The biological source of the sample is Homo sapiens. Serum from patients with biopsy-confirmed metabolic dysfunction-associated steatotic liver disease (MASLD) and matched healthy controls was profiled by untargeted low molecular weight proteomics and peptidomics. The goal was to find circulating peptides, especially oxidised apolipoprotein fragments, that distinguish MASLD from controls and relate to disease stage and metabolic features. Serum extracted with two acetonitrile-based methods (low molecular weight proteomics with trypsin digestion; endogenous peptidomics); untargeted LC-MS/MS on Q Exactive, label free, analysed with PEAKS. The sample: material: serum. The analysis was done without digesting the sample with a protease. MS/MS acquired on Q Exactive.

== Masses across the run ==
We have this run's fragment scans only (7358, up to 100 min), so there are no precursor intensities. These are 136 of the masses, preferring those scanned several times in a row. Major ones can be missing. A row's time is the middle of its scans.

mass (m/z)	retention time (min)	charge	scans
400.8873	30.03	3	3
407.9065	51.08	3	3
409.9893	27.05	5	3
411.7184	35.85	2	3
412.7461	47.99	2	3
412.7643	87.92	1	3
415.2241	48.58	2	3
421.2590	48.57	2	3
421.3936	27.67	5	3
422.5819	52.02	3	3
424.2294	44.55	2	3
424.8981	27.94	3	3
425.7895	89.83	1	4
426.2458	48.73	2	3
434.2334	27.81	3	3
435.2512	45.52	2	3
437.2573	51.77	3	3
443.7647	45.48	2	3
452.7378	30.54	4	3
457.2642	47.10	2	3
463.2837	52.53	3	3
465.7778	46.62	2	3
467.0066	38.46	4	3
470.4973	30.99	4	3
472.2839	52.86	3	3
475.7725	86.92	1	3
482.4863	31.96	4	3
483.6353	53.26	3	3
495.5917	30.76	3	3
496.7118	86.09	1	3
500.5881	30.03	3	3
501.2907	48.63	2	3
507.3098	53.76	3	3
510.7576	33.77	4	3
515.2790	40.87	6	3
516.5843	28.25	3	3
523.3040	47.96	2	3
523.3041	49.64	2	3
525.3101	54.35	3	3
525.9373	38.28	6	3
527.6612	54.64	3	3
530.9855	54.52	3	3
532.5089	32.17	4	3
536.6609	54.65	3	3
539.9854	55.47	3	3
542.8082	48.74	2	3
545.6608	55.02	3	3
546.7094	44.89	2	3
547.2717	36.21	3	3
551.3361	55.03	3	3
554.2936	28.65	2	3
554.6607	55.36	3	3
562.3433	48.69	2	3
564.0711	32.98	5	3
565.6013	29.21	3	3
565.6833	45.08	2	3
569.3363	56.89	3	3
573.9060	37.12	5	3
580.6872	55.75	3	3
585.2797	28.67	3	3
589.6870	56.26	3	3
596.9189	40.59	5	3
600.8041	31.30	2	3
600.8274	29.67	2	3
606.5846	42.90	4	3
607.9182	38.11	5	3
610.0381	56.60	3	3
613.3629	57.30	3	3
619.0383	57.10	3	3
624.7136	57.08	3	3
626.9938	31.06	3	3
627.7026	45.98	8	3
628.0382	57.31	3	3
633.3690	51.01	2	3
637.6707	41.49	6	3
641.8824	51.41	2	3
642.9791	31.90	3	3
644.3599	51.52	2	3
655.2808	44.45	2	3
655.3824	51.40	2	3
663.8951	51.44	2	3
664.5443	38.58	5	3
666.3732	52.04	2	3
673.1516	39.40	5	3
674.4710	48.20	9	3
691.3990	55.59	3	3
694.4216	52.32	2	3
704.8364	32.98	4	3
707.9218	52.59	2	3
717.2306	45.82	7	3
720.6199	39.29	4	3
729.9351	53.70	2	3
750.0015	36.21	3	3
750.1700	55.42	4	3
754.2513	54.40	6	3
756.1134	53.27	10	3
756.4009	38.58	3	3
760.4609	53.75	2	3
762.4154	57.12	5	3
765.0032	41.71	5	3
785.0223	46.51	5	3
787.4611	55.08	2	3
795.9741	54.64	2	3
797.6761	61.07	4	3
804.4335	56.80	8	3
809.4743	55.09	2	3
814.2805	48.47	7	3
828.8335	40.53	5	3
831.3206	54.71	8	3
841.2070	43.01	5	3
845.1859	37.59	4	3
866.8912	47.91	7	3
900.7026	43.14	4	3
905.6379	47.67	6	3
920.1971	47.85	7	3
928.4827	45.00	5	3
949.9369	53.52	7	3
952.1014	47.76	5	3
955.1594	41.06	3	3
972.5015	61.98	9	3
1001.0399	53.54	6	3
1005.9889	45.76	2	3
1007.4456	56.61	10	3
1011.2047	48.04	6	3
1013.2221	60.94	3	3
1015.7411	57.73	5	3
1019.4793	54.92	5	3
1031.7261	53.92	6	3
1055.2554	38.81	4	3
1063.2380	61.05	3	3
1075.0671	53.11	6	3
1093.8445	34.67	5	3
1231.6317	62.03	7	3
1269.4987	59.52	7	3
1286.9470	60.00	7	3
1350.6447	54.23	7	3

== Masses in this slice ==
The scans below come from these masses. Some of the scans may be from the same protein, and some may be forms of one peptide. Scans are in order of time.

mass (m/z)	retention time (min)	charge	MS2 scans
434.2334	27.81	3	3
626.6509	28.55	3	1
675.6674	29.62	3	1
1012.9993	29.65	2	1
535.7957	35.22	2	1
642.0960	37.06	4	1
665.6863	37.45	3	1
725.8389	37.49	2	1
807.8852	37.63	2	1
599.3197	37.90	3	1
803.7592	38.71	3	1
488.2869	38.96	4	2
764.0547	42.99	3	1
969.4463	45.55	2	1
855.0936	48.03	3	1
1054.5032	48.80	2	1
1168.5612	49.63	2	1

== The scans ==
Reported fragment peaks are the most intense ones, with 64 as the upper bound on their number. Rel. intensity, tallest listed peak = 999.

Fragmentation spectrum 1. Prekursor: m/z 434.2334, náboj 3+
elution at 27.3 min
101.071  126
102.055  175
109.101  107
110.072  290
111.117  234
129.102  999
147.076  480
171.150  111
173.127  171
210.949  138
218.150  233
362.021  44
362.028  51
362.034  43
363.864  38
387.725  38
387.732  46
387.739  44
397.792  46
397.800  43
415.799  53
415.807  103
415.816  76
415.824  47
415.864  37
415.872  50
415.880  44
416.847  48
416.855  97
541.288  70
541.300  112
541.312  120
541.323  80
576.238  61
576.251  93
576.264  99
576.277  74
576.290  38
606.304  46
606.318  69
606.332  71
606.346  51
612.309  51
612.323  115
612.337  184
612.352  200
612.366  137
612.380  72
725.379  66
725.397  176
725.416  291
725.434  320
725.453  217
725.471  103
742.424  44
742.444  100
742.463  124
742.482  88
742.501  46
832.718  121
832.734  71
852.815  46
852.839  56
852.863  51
ID: KKGSPQVSLGDGQ (confidence 0.85); or something else (confidence 0.15)
From: Retinitis pigmentosa 1-like 1 protein (RP1L1, Q8IWN7)
Peak labels:
147.076 → y(1) +Q
576.264 → y(6)
129.102 → b(2)²⁺ +KK
725.434 → b(7)
101.071 → Imm-Q

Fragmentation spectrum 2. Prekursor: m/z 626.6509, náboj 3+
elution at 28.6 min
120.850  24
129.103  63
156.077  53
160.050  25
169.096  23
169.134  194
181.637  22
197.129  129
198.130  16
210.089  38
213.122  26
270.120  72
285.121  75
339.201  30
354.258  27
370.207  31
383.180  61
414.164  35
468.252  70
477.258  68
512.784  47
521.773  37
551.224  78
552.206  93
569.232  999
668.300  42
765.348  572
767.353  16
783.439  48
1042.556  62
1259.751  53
ID: EKVQAAVGTSAAPVPSDNH (confidence 0.90)
From: Apolipoprotein E (APOE, P02649)
Peak labels:
156.077 → y(1) +H
270.120 → y(2) +N
569.232 → y(5) +PSD
285.121 → y(5)²⁺
668.300 → y(6) +V
765.348 → y(7) +P
383.180 → y(7)²⁺
783.439 → b(8)
1042.556 → b(11) +TSA
551.224 → y(5)-H2O
552.206 → y(5)-NH3
339.201 → b(3)-H2O
477.258 → b(10)-H2O²⁺
169.096 → int AP
169.134 → int PV-CO
197.129 → int PV
370.207 → int VQAA
414.164 → int PSDN
198.130 → int PV isotope

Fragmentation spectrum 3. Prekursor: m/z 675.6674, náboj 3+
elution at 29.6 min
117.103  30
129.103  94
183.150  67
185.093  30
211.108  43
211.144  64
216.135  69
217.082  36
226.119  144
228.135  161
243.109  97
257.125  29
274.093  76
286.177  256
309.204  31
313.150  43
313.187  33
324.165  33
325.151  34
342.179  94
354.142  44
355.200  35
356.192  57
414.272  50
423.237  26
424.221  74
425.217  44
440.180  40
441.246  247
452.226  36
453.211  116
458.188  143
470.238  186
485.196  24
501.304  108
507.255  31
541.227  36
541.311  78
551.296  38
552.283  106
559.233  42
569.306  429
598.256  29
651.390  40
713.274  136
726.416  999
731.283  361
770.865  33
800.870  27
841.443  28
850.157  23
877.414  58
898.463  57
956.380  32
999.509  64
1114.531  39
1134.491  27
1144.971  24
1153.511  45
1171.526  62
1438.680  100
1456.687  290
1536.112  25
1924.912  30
ID: VQQNVPSGTDTGDPQSKPLG (confidence 0.99)
From: Apolipoprotein L1 (APOL1, O14791)
Peak labels:
286.177 → y(3) +PLG
414.272 → y(4) +K
501.304 → y(5) +S
726.416 → y(7) +PQ
841.443 → y(8) +D
898.463 → y(9) +G
999.509 → y(10) +T
1114.531 → y(11) +D
1456.687 → y(15)
228.135 → b(2) +VQ
356.192 → b(3) +Q
470.238 → b(4) +N
569.306 → b(5) +V
355.200 → y(7)-NH3²⁺
1438.680 → y(15)-H2O
211.108 → b(2)-NH3
452.226 → b(4)-H2O
453.211 → b(4)-NH3
551.296 → b(5)-H2O
552.283 → b(5)-NH3
541.311 → a(5)
183.150 → int PL-CO
185.093 → int PS
211.144 → int PL
216.135 → int SK
217.082 → int TD
226.119 → int PQ
243.109 → int QN
257.125 → int QQ
313.150 → int PQS
313.187 → int SKP
342.179 → int QNV
441.246 → int PQSK
458.188 → int PSGTD
559.233 → int PSGTDT

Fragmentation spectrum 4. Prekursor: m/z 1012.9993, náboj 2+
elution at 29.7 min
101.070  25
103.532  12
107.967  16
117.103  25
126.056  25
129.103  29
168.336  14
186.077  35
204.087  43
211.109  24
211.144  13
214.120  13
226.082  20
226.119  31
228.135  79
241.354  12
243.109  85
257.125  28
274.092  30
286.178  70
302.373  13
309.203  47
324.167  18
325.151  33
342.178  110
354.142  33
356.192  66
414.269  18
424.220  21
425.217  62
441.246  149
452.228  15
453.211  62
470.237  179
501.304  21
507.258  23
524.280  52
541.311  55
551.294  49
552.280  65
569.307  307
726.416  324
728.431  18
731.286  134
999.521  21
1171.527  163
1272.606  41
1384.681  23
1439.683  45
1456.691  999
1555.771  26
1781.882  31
Same neutral mass as scan 3, in a different charge state and at about the same time. The peaks in common include scan 3's b(4), b(5), y(3), y(4), y(5), y(7), y(10) and y(15).
ID: VQQNVPSGTDTGDPQSKPLG (confidence 0.99)
From: Apolipoprotein L1 (APOL1, O14791)
Peak labels:
286.178 → y(3) +PLG
414.269 → y(4) +K
501.304 → y(5) +S
726.416 → y(7) +PQ
999.521 → y(10) +TGD
1272.606 → y(13) +GTD
1456.691 → y(15) +PS
1555.771 → y(16) +V
228.135 → b(2) +VQ
356.192 → b(3) +Q
470.237 → b(4) +N
569.307 → b(5) +V
1439.683 → y(15)-NH3
211.109 → b(2)-NH3
452.228 → b(4)-H2O
453.211 → b(4)-NH3
551.294 → b(5)-H2O
552.280 → b(5)-NH3
541.311 → a(5)
211.144 → int PL
214.120 → int NV
226.119 → int PQ
243.109 → int QN
257.125 → int QQ
342.178 → int QNV
441.246 → int PQSK
101.070 → Imm-Q

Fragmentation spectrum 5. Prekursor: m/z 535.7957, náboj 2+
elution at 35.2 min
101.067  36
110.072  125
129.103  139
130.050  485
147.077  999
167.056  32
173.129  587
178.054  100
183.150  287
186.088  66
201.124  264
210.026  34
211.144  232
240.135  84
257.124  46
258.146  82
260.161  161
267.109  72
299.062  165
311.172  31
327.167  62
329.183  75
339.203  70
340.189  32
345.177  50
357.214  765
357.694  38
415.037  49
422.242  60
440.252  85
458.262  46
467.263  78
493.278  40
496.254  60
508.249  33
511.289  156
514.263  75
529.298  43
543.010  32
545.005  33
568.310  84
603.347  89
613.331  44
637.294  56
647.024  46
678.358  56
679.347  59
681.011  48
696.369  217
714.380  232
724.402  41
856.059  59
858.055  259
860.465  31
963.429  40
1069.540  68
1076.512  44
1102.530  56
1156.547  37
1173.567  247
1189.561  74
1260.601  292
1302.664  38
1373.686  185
ID: TVGSLAGQPLQ (confidence 0.99)
From: Apolipoprotein E (APOE, P02649)
Peak labels:
147.077 → y(1) +Q
260.161 → y(2) +L
357.214 → y(3) +P
613.331 → y(6) +AGQ
201.124 → b(2) +TV
258.146 → b(3) +G
345.177 → b(4) +S
458.262 → b(5) +L
529.298 → b(6) +A
714.380 → b(8) +GQ
130.050 → y(1)-NH3
339.203 → y(3)-H2O
340.189 → y(3)-NH3
467.263 → y(4)-H2O
240.135 → b(3)-H2O
327.167 → b(4)-H2O
440.252 → b(5)-H2O
511.289 → b(6)-H2O
568.310 → b(7)-H2O
696.369 → b(8)-H2O
173.129 → a(2)
183.150 → int PL-CO
186.088 → int GQ
211.144 → int PL
257.124 → int AGQ
329.183 → int GSLA

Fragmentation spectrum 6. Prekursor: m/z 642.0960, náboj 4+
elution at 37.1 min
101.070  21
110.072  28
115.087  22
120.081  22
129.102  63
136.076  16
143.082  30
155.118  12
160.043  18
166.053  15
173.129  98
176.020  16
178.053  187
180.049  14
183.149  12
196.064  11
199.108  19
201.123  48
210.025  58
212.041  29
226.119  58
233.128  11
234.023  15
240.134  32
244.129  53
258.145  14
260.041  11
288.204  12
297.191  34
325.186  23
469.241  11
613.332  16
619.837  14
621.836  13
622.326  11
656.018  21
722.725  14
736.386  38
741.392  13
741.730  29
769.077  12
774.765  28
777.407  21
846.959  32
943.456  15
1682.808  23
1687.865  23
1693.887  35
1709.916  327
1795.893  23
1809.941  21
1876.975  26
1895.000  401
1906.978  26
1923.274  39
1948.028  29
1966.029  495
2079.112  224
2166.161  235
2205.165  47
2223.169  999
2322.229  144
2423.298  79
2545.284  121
ID: AATVGSLAGQPLQERAQAWGERLR (confidence 0.90)
From: Apolipoprotein E (APOE, P02649)
Peak labels:
288.204 → y(2) +LR
621.836 → y(10)²⁺
1709.916 → y(14)
613.332 → y(15)³⁺ +Q
1895.000 → y(16) +G
1966.029 → y(17) +A
656.018 → y(17)³⁺
2079.112 → y(18) +L
2166.161 → y(19) +S
722.725 → y(19)³⁺
2223.169 → y(20) +G
741.730 → y(20)³⁺
2322.229 → y(21) +V
774.765 → y(21)³⁺
2423.298 → y(22) +T
143.082 → b(2) +AA
244.129 → b(3) +T
741.392 → y(12)-H2O²⁺
846.959 → y(14)-NH3²⁺
1876.975 → y(16)-H2O
1948.028 → y(17)-H2O
2205.165 → y(20)-H2O
226.119 → b(3)-H2O
325.186 → b(4)-H2O
469.241 → b(6)-H2O
115.087 → a(2)
173.129 → int TV-CO
201.123 → int TV
240.134 → int TVG-H2O
258.145 → int TVG
101.070 → Imm-Q

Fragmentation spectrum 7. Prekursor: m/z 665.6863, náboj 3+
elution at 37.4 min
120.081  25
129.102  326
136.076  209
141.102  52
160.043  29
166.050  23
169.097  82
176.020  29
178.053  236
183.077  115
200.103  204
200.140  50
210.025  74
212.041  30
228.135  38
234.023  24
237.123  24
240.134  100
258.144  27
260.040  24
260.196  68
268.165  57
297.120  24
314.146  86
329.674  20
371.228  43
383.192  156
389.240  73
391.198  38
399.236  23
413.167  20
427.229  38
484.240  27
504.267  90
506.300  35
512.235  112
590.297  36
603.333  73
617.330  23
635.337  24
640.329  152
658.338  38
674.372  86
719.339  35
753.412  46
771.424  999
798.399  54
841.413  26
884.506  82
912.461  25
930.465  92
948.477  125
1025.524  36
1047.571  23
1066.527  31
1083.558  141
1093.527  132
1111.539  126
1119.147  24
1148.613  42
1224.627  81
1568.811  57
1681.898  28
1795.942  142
ID: AQNLYEKTYLPAVDEKL (confidence 0.99)
From: Apolipoprotein C-II (APOC2, P02655)
Peak labels:
260.196 → y(2) +KL
389.240 → y(3) +E
504.267 → y(4) +D
603.333 → y(5) +V
674.372 → y(6) +A
771.424 → y(7) +P
884.506 → y(8) +L
1047.571 → y(9) +Y
1148.613 → y(10) +T
1568.811 → y(13) +YEK
1681.898 → y(14) +L
1795.942 → y(15) +N
200.103 → b(2) +AQ
314.146 → b(3) +N
427.229 → b(4) +L
590.297 → b(5) +Y
719.339 → b(6) +E
948.477 → b(8) +KT
1111.539 → b(9) +Y
1224.627 → b(10) +L
371.228 → y(3)-H2O
753.412 → y(7)-H2O
183.077 → b(2)-NH3
297.120 → b(3)-NH3
930.465 → b(8)-H2O
1093.527 → b(9)-H2O
399.236 → a(4)
141.102 → int PA-CO
169.097 → int PA
200.140 → int NL-CO
228.135 → int NL
240.134 → int EK-H2O
258.144 → int EK
268.165 → int PAV
383.192 → int PAVD
391.198 → int NLY
506.300 → int KTYL
512.235 → int PAVDE
640.329 → int PAVDEK
136.076 → Imm-Y

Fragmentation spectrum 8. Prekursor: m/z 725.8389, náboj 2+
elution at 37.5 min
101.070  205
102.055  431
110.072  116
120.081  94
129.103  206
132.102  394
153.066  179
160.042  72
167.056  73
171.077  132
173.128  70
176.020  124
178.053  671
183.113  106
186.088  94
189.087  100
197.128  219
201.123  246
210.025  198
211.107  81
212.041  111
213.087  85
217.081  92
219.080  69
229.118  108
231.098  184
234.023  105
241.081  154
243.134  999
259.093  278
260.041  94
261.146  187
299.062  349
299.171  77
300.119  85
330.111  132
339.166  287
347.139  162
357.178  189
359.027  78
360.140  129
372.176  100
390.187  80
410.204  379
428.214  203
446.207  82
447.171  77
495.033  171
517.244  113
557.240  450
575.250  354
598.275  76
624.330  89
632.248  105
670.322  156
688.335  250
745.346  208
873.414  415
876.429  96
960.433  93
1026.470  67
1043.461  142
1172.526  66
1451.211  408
ID: EVQAM(ox)LGQSTEEL (confidence 0.99)
From: Apolipoprotein E (APOE, P02649)
Peak labels:
132.102 → y(1) +L
261.146 → y(2) +E
390.187 → y(3) +E
876.429 → y(8)
229.118 → b(2) +EV
357.178 → b(3) +Q
428.214 → b(4) +A
575.250 → b(5) +M(ox)
688.335 → b(6) +L
873.414 → b(8) +GQ
243.134 → y(2)-H2O
372.176 → y(3)-H2O
211.107 → b(2)-H2O
339.166 → b(3)-H2O
410.204 → b(4)-H2O
557.240 → b(5)-H2O
670.322 → b(6)-H2O
1172.526 → b(11)-H2O
102.055 → a(1)
201.123 → a(2)
171.077 → int ST-H2O
186.088 → int GQ
189.087 → int ST
213.087 → int TE-H2O
219.080 → int AM(ox)
231.098 → int TE
241.081 → int EE-H2O
259.093 → int EE
299.171 → int VQA
347.139 → int QAM(ox)
360.140 → int TEE
446.207 → int VQAM(ox)
447.171 → int STEE
101.070 → Imm-Q

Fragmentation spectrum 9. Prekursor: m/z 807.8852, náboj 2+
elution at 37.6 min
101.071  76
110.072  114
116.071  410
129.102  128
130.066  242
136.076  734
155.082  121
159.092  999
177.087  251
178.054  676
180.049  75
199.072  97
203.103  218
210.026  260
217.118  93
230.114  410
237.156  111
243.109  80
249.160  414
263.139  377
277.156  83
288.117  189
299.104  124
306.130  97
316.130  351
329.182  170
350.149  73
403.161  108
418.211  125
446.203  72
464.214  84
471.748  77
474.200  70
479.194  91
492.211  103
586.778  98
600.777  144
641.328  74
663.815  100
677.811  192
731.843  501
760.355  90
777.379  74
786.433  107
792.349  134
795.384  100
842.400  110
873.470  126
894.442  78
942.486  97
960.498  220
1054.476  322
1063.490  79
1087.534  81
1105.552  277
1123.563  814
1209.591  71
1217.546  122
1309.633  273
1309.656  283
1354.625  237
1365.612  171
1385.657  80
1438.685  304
ID: TQVKESLSSYWESA (confidence 0.99)
From: Apolipoprotein C-II (APOC2, P02655)
Peak labels:
177.087 → y(2) +SA
306.130 → y(3) +E
492.211 → y(4) +W
1385.657 → y(12)
230.114 → b(2) +TQ
329.182 → b(3) +V
786.433 → b(7)
873.470 → b(8) +S
960.498 → b(9) +S
1123.563 → b(10) +Y
1309.633 → b(11) +W
1438.685 → b(12) +E
288.117 → y(3)-H2O
474.200 → y(4)-H2O
942.486 → b(9)-H2O
471.748 → b(9)-H2O²⁺
1105.552 → b(10)-H2O
316.130 → int WE
350.149 → int YW
403.161 → int WES
479.194 → int YWE
101.071 → Imm-Q
136.076 → Imm-Y
159.092 → Imm-W

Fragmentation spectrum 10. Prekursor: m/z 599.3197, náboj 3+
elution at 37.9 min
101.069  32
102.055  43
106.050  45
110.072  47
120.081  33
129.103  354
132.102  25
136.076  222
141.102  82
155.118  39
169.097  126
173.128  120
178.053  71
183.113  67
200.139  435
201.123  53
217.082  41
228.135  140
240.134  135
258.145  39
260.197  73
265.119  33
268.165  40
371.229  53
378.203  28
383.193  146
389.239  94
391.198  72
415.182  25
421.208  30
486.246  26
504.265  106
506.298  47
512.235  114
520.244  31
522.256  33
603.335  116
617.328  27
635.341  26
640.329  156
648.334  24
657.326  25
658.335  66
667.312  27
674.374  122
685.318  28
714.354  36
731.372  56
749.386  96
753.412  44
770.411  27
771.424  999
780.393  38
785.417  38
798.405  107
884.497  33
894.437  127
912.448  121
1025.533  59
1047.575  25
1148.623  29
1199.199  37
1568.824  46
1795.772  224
Against scan 7, this peptide measures about 199.10 Da lighter. The peaks in common include scan 7's y(3), y(4), y(5), y(6), y(7), y(9), y(10) and y(13). Shifted by that mass: that scan's b(4) to 228.135 (b(2) here), b(5) to 391.198 (b(3) here), b(6) to 520.244 (b(4) here), b(8) to 749.386 (b(6) here), b(9) to 912.448 (b(7) here).
ID: NLYEKTYLPAVDEKL (confidence 0.99)
From: Apolipoprotein C-II (APOC2, P02655)
Peak labels:
132.102 → y(1) +L
260.197 → y(2) +K
389.239 → y(3) +E
504.265 → y(4) +D
603.335 → y(5) +V
674.374 → y(6) +A
771.424 → y(7) +P
1047.575 → y(9) +YL
1148.623 → y(10) +T
1568.824 → y(13) +YEK
228.135 → b(2) +NL
391.198 → b(3) +Y
520.244 → b(4) +E
648.334 → b(5) +K
749.386 → b(6) +T
912.448 → b(7) +Y
1025.533 → b(8) +L
371.229 → y(3)-H2O
753.412 → y(7)-H2O
731.372 → b(6)-H2O
894.437 → b(7)-H2O
200.139 → a(2)
141.102 → int PA-CO
169.097 → int PA
240.134 → int EK-H2O
258.145 → int EK
265.119 → int TY
268.165 → int PAV
378.203 → int TYL
383.193 → int PAVD
415.182 → int AVDE
421.208 → int YEK
506.298 → int KTYL
512.235 → int PAVDE
522.256 → int YEKT
640.329 → int PAVDEK
102.055 → Imm-E
136.076 → Imm-Y

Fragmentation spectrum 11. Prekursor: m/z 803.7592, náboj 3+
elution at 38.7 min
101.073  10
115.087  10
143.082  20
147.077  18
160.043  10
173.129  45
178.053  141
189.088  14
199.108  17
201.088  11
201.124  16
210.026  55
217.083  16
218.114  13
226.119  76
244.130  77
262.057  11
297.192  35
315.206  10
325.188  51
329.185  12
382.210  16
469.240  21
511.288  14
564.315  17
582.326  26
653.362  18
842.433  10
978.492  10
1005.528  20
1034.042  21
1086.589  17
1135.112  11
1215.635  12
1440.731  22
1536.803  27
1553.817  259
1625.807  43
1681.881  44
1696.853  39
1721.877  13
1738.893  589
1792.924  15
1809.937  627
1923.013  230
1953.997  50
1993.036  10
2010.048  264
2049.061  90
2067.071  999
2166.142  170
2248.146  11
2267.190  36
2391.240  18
Relative to scan 6, the neutral mass is about 156.10 Da lighter. Shared peaks include that scan's b(2) and b(3). Shifted by that mass: that scan's y(14) to 1553.817 (y(13) here), y(16) to 1738.893 (y(15) here), y(17) to 1809.937 (y(16) here), y(18) to 1923.013 (y(17) here), y(19) to 2010.048 (y(18) here).
ID: AATVGSLAGQPLQERAQAWGERL (confidence 0.99)
From: Apolipoprotein E (APOE, P02649)
Peak labels:
1086.589 → y(9)
1215.635 → y(10) +E
1553.817 → y(13) +PLQ
1681.881 → y(14) +Q
1738.893 → y(15) +G
1809.937 → y(16) +A
1923.013 → y(17) +L
2010.048 → y(18) +S
1005.528 → y(18)²⁺
2067.071 → y(19) +G
1034.042 → y(19)²⁺
2166.142 → y(20) +V
2267.190 → y(21) +T
143.082 → b(2) +AA
244.130 → b(3) +T
1993.036 → b(20)
1536.803 → y(13)-NH3
1721.877 → y(15)-NH3
1792.924 → y(16)-NH3
2049.061 → y(19)-H2O
226.119 → b(3)-H2O
325.188 → b(4)-H2O
382.210 → b(5)-H2O
469.240 → b(6)-H2O
582.326 → b(7)-H2O
653.362 → b(8)-H2O
115.087 → a(2)
173.129 → int TV-CO
201.124 → int TV
329.185 → int ATVG

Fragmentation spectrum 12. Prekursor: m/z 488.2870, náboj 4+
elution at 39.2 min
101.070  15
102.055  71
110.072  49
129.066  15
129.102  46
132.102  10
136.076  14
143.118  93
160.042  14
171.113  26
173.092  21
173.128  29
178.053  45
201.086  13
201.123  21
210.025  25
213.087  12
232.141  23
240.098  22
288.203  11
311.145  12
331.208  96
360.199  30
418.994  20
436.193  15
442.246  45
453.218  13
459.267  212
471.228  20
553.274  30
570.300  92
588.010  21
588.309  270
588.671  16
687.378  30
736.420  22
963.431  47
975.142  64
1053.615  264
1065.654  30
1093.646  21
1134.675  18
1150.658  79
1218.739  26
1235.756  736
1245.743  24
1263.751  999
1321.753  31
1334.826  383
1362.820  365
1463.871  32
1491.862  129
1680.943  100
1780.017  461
ID: GLSAIRERLGPLVEQGRV (confidence 0.90)
From: Apolipoprotein E (APOE, P02649)
Peak labels:
331.208 → y(3) +GRV
459.267 → y(4) +Q
588.309 → y(5) +E
687.378 → y(6) +V
1780.017 → y(16)
171.113 → b(2) +GL
1053.615 → b(10)
1150.658 → b(11) +P
1263.751 → b(12) +L
1362.820 → b(13) +V
1491.862 → b(14) +E
570.300 → y(5)-H2O
1245.743 → b(12)-H2O
143.118 → a(2)
1235.756 → a(12)
1334.826 → a(13)
1463.871 → a(14)
173.128 → int LS-CO
201.123 → int LS
471.228 → int EQGR
101.070 → Imm-Q
102.055 → Imm-E

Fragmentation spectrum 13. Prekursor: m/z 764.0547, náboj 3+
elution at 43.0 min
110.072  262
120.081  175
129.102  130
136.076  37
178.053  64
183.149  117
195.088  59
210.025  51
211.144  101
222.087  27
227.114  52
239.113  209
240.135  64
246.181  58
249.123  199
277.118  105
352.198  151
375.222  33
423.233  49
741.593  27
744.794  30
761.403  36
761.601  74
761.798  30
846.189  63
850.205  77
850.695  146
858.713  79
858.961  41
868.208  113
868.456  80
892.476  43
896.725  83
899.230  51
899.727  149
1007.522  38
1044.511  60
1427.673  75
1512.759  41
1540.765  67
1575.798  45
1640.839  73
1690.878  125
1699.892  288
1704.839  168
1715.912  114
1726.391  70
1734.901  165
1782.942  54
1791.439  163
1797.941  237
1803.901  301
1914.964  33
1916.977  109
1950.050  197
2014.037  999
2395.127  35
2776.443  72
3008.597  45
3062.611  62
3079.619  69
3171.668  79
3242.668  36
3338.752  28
ID: FEPLVEDM(ox)QRQWAGLVEKV (confidence 0.90)
From: Apolipoprotein E (APOE, P02649)
Peak labels:
246.181 → y(2) +KV
375.222 → y(3) +E
1575.798 → y(13)
1704.839 → y(14) +E
1803.901 → y(15) +V
1916.977 → y(16) +L
2014.037 → y(17) +P
1007.522 → y(17)²⁺
277.118 → b(2) +FE
1640.839 → y(14)-CH4SO
1950.050 → y(17)-CH4SO
249.123 → a(2)
120.081 → Imm-F

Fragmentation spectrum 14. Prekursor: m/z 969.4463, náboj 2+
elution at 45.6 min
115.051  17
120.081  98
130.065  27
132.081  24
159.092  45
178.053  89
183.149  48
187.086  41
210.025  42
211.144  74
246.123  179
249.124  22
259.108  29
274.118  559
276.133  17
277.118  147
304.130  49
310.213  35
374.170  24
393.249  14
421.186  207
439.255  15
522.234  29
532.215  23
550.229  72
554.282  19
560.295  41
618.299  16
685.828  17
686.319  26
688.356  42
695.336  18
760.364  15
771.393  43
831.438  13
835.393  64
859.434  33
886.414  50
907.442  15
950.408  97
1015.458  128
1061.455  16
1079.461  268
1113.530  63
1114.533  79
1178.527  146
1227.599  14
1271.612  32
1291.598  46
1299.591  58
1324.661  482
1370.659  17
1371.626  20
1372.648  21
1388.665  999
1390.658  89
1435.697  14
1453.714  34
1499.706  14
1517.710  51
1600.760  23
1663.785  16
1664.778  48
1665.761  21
ID: SWFEPLVEDM(ox)QRQWA (confidence 0.99)
From: Apolipoprotein E (APOE, P02649)
Peak labels:
276.133 → y(2) +WA
560.295 → y(4) +RQ
688.356 → y(5) +Q
835.393 → y(6) +M(ox)
950.408 → y(7) +D
1079.461 → y(8) +E
1178.527 → y(9) +V
1291.598 → y(10) +L
1388.665 → y(11) +P
1517.710 → y(12) +E
1664.778 → y(13) +F
274.118 → b(2) +SW
421.186 → b(3) +F
550.229 → b(4) +E
760.364 → b(6) +PL
859.434 → b(7) +V
771.393 → y(6)-CH4SO
886.414 → y(7)-CH4SO
1015.458 → y(8)-CH4SO
1061.455 → y(8)-H2O
1114.533 → y(9)-CH4SO
1324.661 → y(11)-CH4SO
1370.659 → y(11)-H2O
1371.626 → y(11)-NH3
685.828 → y(11)-H2O²⁺
686.319 → y(11)-NH3²⁺
1453.714 → y(12)-CH4SO
1499.706 → y(12)-H2O
532.215 → b(4)-H2O
246.123 → a(2)
522.234 → a(4)
831.438 → a(7)
183.149 → int PL-CO
211.144 → int PL
249.124 → int FE-CO
259.108 → int FE-H2O
277.118 → int FE
310.213 → int PLV
374.170 → int FEP
439.255 → int EPLV
554.282 → int PLVED
120.081 → Imm-F
159.092 → Imm-W

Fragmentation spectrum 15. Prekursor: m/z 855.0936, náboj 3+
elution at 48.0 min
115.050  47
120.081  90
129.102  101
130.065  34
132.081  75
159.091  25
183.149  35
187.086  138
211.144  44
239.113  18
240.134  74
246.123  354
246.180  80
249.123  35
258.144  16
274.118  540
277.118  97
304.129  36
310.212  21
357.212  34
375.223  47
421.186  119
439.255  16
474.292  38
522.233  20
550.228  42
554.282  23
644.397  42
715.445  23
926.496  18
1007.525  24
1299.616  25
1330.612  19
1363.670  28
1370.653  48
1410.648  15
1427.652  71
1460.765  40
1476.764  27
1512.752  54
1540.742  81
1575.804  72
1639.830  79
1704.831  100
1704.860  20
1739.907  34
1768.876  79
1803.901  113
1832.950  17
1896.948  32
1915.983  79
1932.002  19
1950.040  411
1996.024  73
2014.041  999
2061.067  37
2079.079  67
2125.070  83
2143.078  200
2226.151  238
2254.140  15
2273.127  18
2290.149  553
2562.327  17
Against scan 13, this peptide measures about 273.12 Da heavier. Shared peaks include scan 13's y(2), y(3), y(13), y(14), y(15), y(17) and y(17)²⁺. Shifted by that mass: scan 13's b(2) to 550.228 (b(4) here).
ID: SWFEPLVEDM(ox)QRQWAGLVEKV (confidence 0.98)
From: Apolipoprotein E (APOE, P02649)
Peak labels:
246.180 → y(2) +KV
375.223 → y(3) +E
474.292 → y(4) +V
644.397 → y(6) +GL
1460.765 → y(12)
1575.804 → y(13) +D
1704.831 → y(14) +E
1803.901 → y(15) +V
2014.041 → y(17) +PL
1007.525 → y(17)²⁺
2143.078 → y(18) +E
2290.149 → y(19) +F
274.118 → b(2) +SW
421.186 → b(3) +F
550.228 → b(4) +E
357.212 → y(3)-H2O
1739.907 → y(15)-CH4SO
1950.040 → y(17)-CH4SO
1996.024 → y(17)-H2O
2079.079 → y(18)-CH4SO
2125.070 → y(18)-H2O
2226.151 → y(19)-CH4SO
2273.127 → y(19)-NH3
246.123 → a(2)
522.233 → a(4)
183.149 → int PL-CO
211.144 → int PL
240.134 → int EK-H2O
249.123 → int FE-CO
258.144 → int EK
277.118 → int FE
310.212 → int PLV
439.255 → int EPLV
554.282 → int PLVED
120.081 → Imm-F
159.091 → Imm-W

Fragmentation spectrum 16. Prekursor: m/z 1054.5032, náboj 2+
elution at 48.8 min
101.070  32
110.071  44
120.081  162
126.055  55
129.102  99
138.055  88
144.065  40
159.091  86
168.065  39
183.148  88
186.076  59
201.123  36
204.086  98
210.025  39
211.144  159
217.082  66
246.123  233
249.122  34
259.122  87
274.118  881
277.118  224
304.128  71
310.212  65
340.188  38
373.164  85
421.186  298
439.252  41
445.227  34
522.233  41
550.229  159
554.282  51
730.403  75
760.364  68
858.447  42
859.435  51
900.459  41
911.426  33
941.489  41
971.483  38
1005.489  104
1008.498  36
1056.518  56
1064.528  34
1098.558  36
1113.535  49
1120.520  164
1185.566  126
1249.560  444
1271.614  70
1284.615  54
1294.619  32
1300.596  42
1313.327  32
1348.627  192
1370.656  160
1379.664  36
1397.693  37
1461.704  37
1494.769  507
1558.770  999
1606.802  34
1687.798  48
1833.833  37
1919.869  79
Relative to scan 14, this peptide measures about 170.11 Da heavier. The peaks in common include that scan's b(2), b(3), b(4), b(6) and b(7). Moved by the same mass: that scan's y(4) to 730.403 (y(6) here), y(6) to 1005.489 (y(8) here), y(7) to 1120.520 (y(9) here), y(8) to 1249.560 (y(10) here), y(9) to 1348.627 (y(11) here).
ID: SWFEPLVEDM(ox)QRQWAGL (confidence 0.99)
From: Apolipoprotein E (APOE, P02649)
Peak labels:
730.403 → y(6)
858.447 → y(7) +Q
1005.489 → y(8) +M(ox)
1120.520 → y(9) +D
1249.560 → y(10) +E
1348.627 → y(11) +V
1461.704 → y(12) +L
1558.770 → y(13) +P
1687.798 → y(14) +E
274.118 → b(2) +SW
421.186 → b(3) +F
550.229 → b(4) +E
760.364 → b(6) +PL
859.435 → b(7) +V
1919.869 → b(15)
941.489 → y(8)-CH4SO
1056.518 → y(9)-CH4SO
1185.566 → y(10)-CH4SO
1494.769 → y(13)-CH4SO
246.123 → a(2)
522.233 → a(4)
183.148 → int PL-CO
211.144 → int PL
249.122 → int FE-CO
277.118 → int FE
310.212 → int PLV
340.188 → int EPL
439.252 → int EPLV
554.282 → int PLVED
101.070 → Imm-Q
120.081 → Imm-F
159.091 → Imm-W

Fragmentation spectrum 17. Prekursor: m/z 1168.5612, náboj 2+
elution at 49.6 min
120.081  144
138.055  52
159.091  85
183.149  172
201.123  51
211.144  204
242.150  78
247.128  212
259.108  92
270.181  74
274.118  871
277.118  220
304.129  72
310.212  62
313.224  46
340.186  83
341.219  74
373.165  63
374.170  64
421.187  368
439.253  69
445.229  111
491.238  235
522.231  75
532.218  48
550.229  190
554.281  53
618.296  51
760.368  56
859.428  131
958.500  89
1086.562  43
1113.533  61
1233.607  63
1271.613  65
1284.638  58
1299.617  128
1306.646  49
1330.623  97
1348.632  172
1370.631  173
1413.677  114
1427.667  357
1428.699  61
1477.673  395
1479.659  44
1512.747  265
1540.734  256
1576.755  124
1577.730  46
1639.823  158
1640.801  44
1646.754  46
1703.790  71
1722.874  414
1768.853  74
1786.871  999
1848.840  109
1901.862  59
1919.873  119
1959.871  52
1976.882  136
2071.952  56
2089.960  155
Compared with scan 15, this peptide measures about 227.15 Da lighter. The peaks in common include that scan's b(2), b(3) and b(4). Shifted by that mass: scan 15's y(12) to 1233.607 (y(10) here), y(13) to 1348.632 (y(11) here), y(14) to 1477.673 (y(12) here), y(15) to 1576.755 (y(13) here), y(17) to 1786.871 (y(15) here).
ID: SWFEPLVEDM(ox)QRQWAGLVE (confidence 0.90)
From: Apolipoprotein E (APOE, P02649)
Peak labels:
247.128 → y(2) +VE
958.500 → y(8)
1086.562 → y(9) +Q
1233.607 → y(10) +M(ox)
1348.632 → y(11) +D
1477.673 → y(12) +E
1576.755 → y(13) +V
1786.871 → y(15) +PL
274.118 → b(2) +SW
421.187 → b(3) +F
550.229 → b(4) +E
760.368 → b(6) +PL
859.428 → b(7) +V
1848.840 → b(14)
1919.873 → b(15) +A
1976.882 → b(16) +G
2089.960 → b(17) +L
1284.638 → y(11)-CH4SO
1330.623 → y(11)-H2O
1413.677 → y(12)-CH4SO
1512.747 → y(13)-CH4SO
1722.874 → y(15)-CH4SO
1768.853 → y(15)-H2O
532.218 → b(4)-H2O
1901.862 → b(15)-H2O
1959.871 → b(16)-NH3
2071.952 → b(17)-H2O
522.231 → a(4)
183.149 → int PL-CO
211.144 → int PL
242.150 → int AGL
259.108 → int FE-H2O
270.181 → int GLV
277.118 → int FE
310.212 → int PLV
340.186 → int EPL
341.219 → int AGLV
374.170 → int FEP
439.253 → int EPLV
554.281 → int PLVED
120.081 → Imm-F
159.091 → Imm-W

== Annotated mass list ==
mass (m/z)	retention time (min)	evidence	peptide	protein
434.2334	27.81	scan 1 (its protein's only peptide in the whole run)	KKGSPQVSLGDGQ	RP1L1 (rests on one peptide)
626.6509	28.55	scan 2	EKVQAAVGTSAAPVPSDNH	APOE
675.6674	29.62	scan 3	VQQNVPSGTDTGDPQSKPLG	APOL1
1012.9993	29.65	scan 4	VQQNVPSGTDTGDPQSKPLG	APOL1
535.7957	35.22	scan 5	TVGSLAGQPLQ	APOE
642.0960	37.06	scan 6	AATVGSLAGQPLQERAQAWGERLR	APOE
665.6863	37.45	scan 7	AQNLYEKTYLPAVDEKL	APOC2
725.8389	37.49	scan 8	EVQAM(ox)LGQSTEEL	APOE
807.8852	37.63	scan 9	TQVKESLSSYWESA	APOC2
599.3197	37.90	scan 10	NLYEKTYLPAVDEKL	APOC2
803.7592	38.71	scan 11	AATVGSLAGQPLQERAQAWGERL	APOE
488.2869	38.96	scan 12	GLSAIRERLGPLVEQGRV	APOE
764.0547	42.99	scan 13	FEPLVEDM(ox)QRQWAGLVEKV	APOE
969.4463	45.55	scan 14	SWFEPLVEDM(ox)QRQWA	APOE
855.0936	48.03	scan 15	SWFEPLVEDM(ox)QRQWAGLVEKV	APOE
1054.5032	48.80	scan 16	SWFEPLVEDM(ox)QRQWAGL	APOE
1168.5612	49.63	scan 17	SWFEPLVEDM(ox)QRQWAGLVE	APOE

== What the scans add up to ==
- Scans 2, 5, 6, 8, 11, 12, 13, 14, 15, 16 and 17: 11 peptides of Apolipoprotein E (APOE, P02649). These scans cover residues 139-151, 191-208, 210-233 and 281-317 of its 317 residues.
- Scans 7, 9 and 10: 3 peptides of Apolipoprotein C-II (APOC2, P02655). These scans cover residues 38-51 and 55-71 of its 101 residues.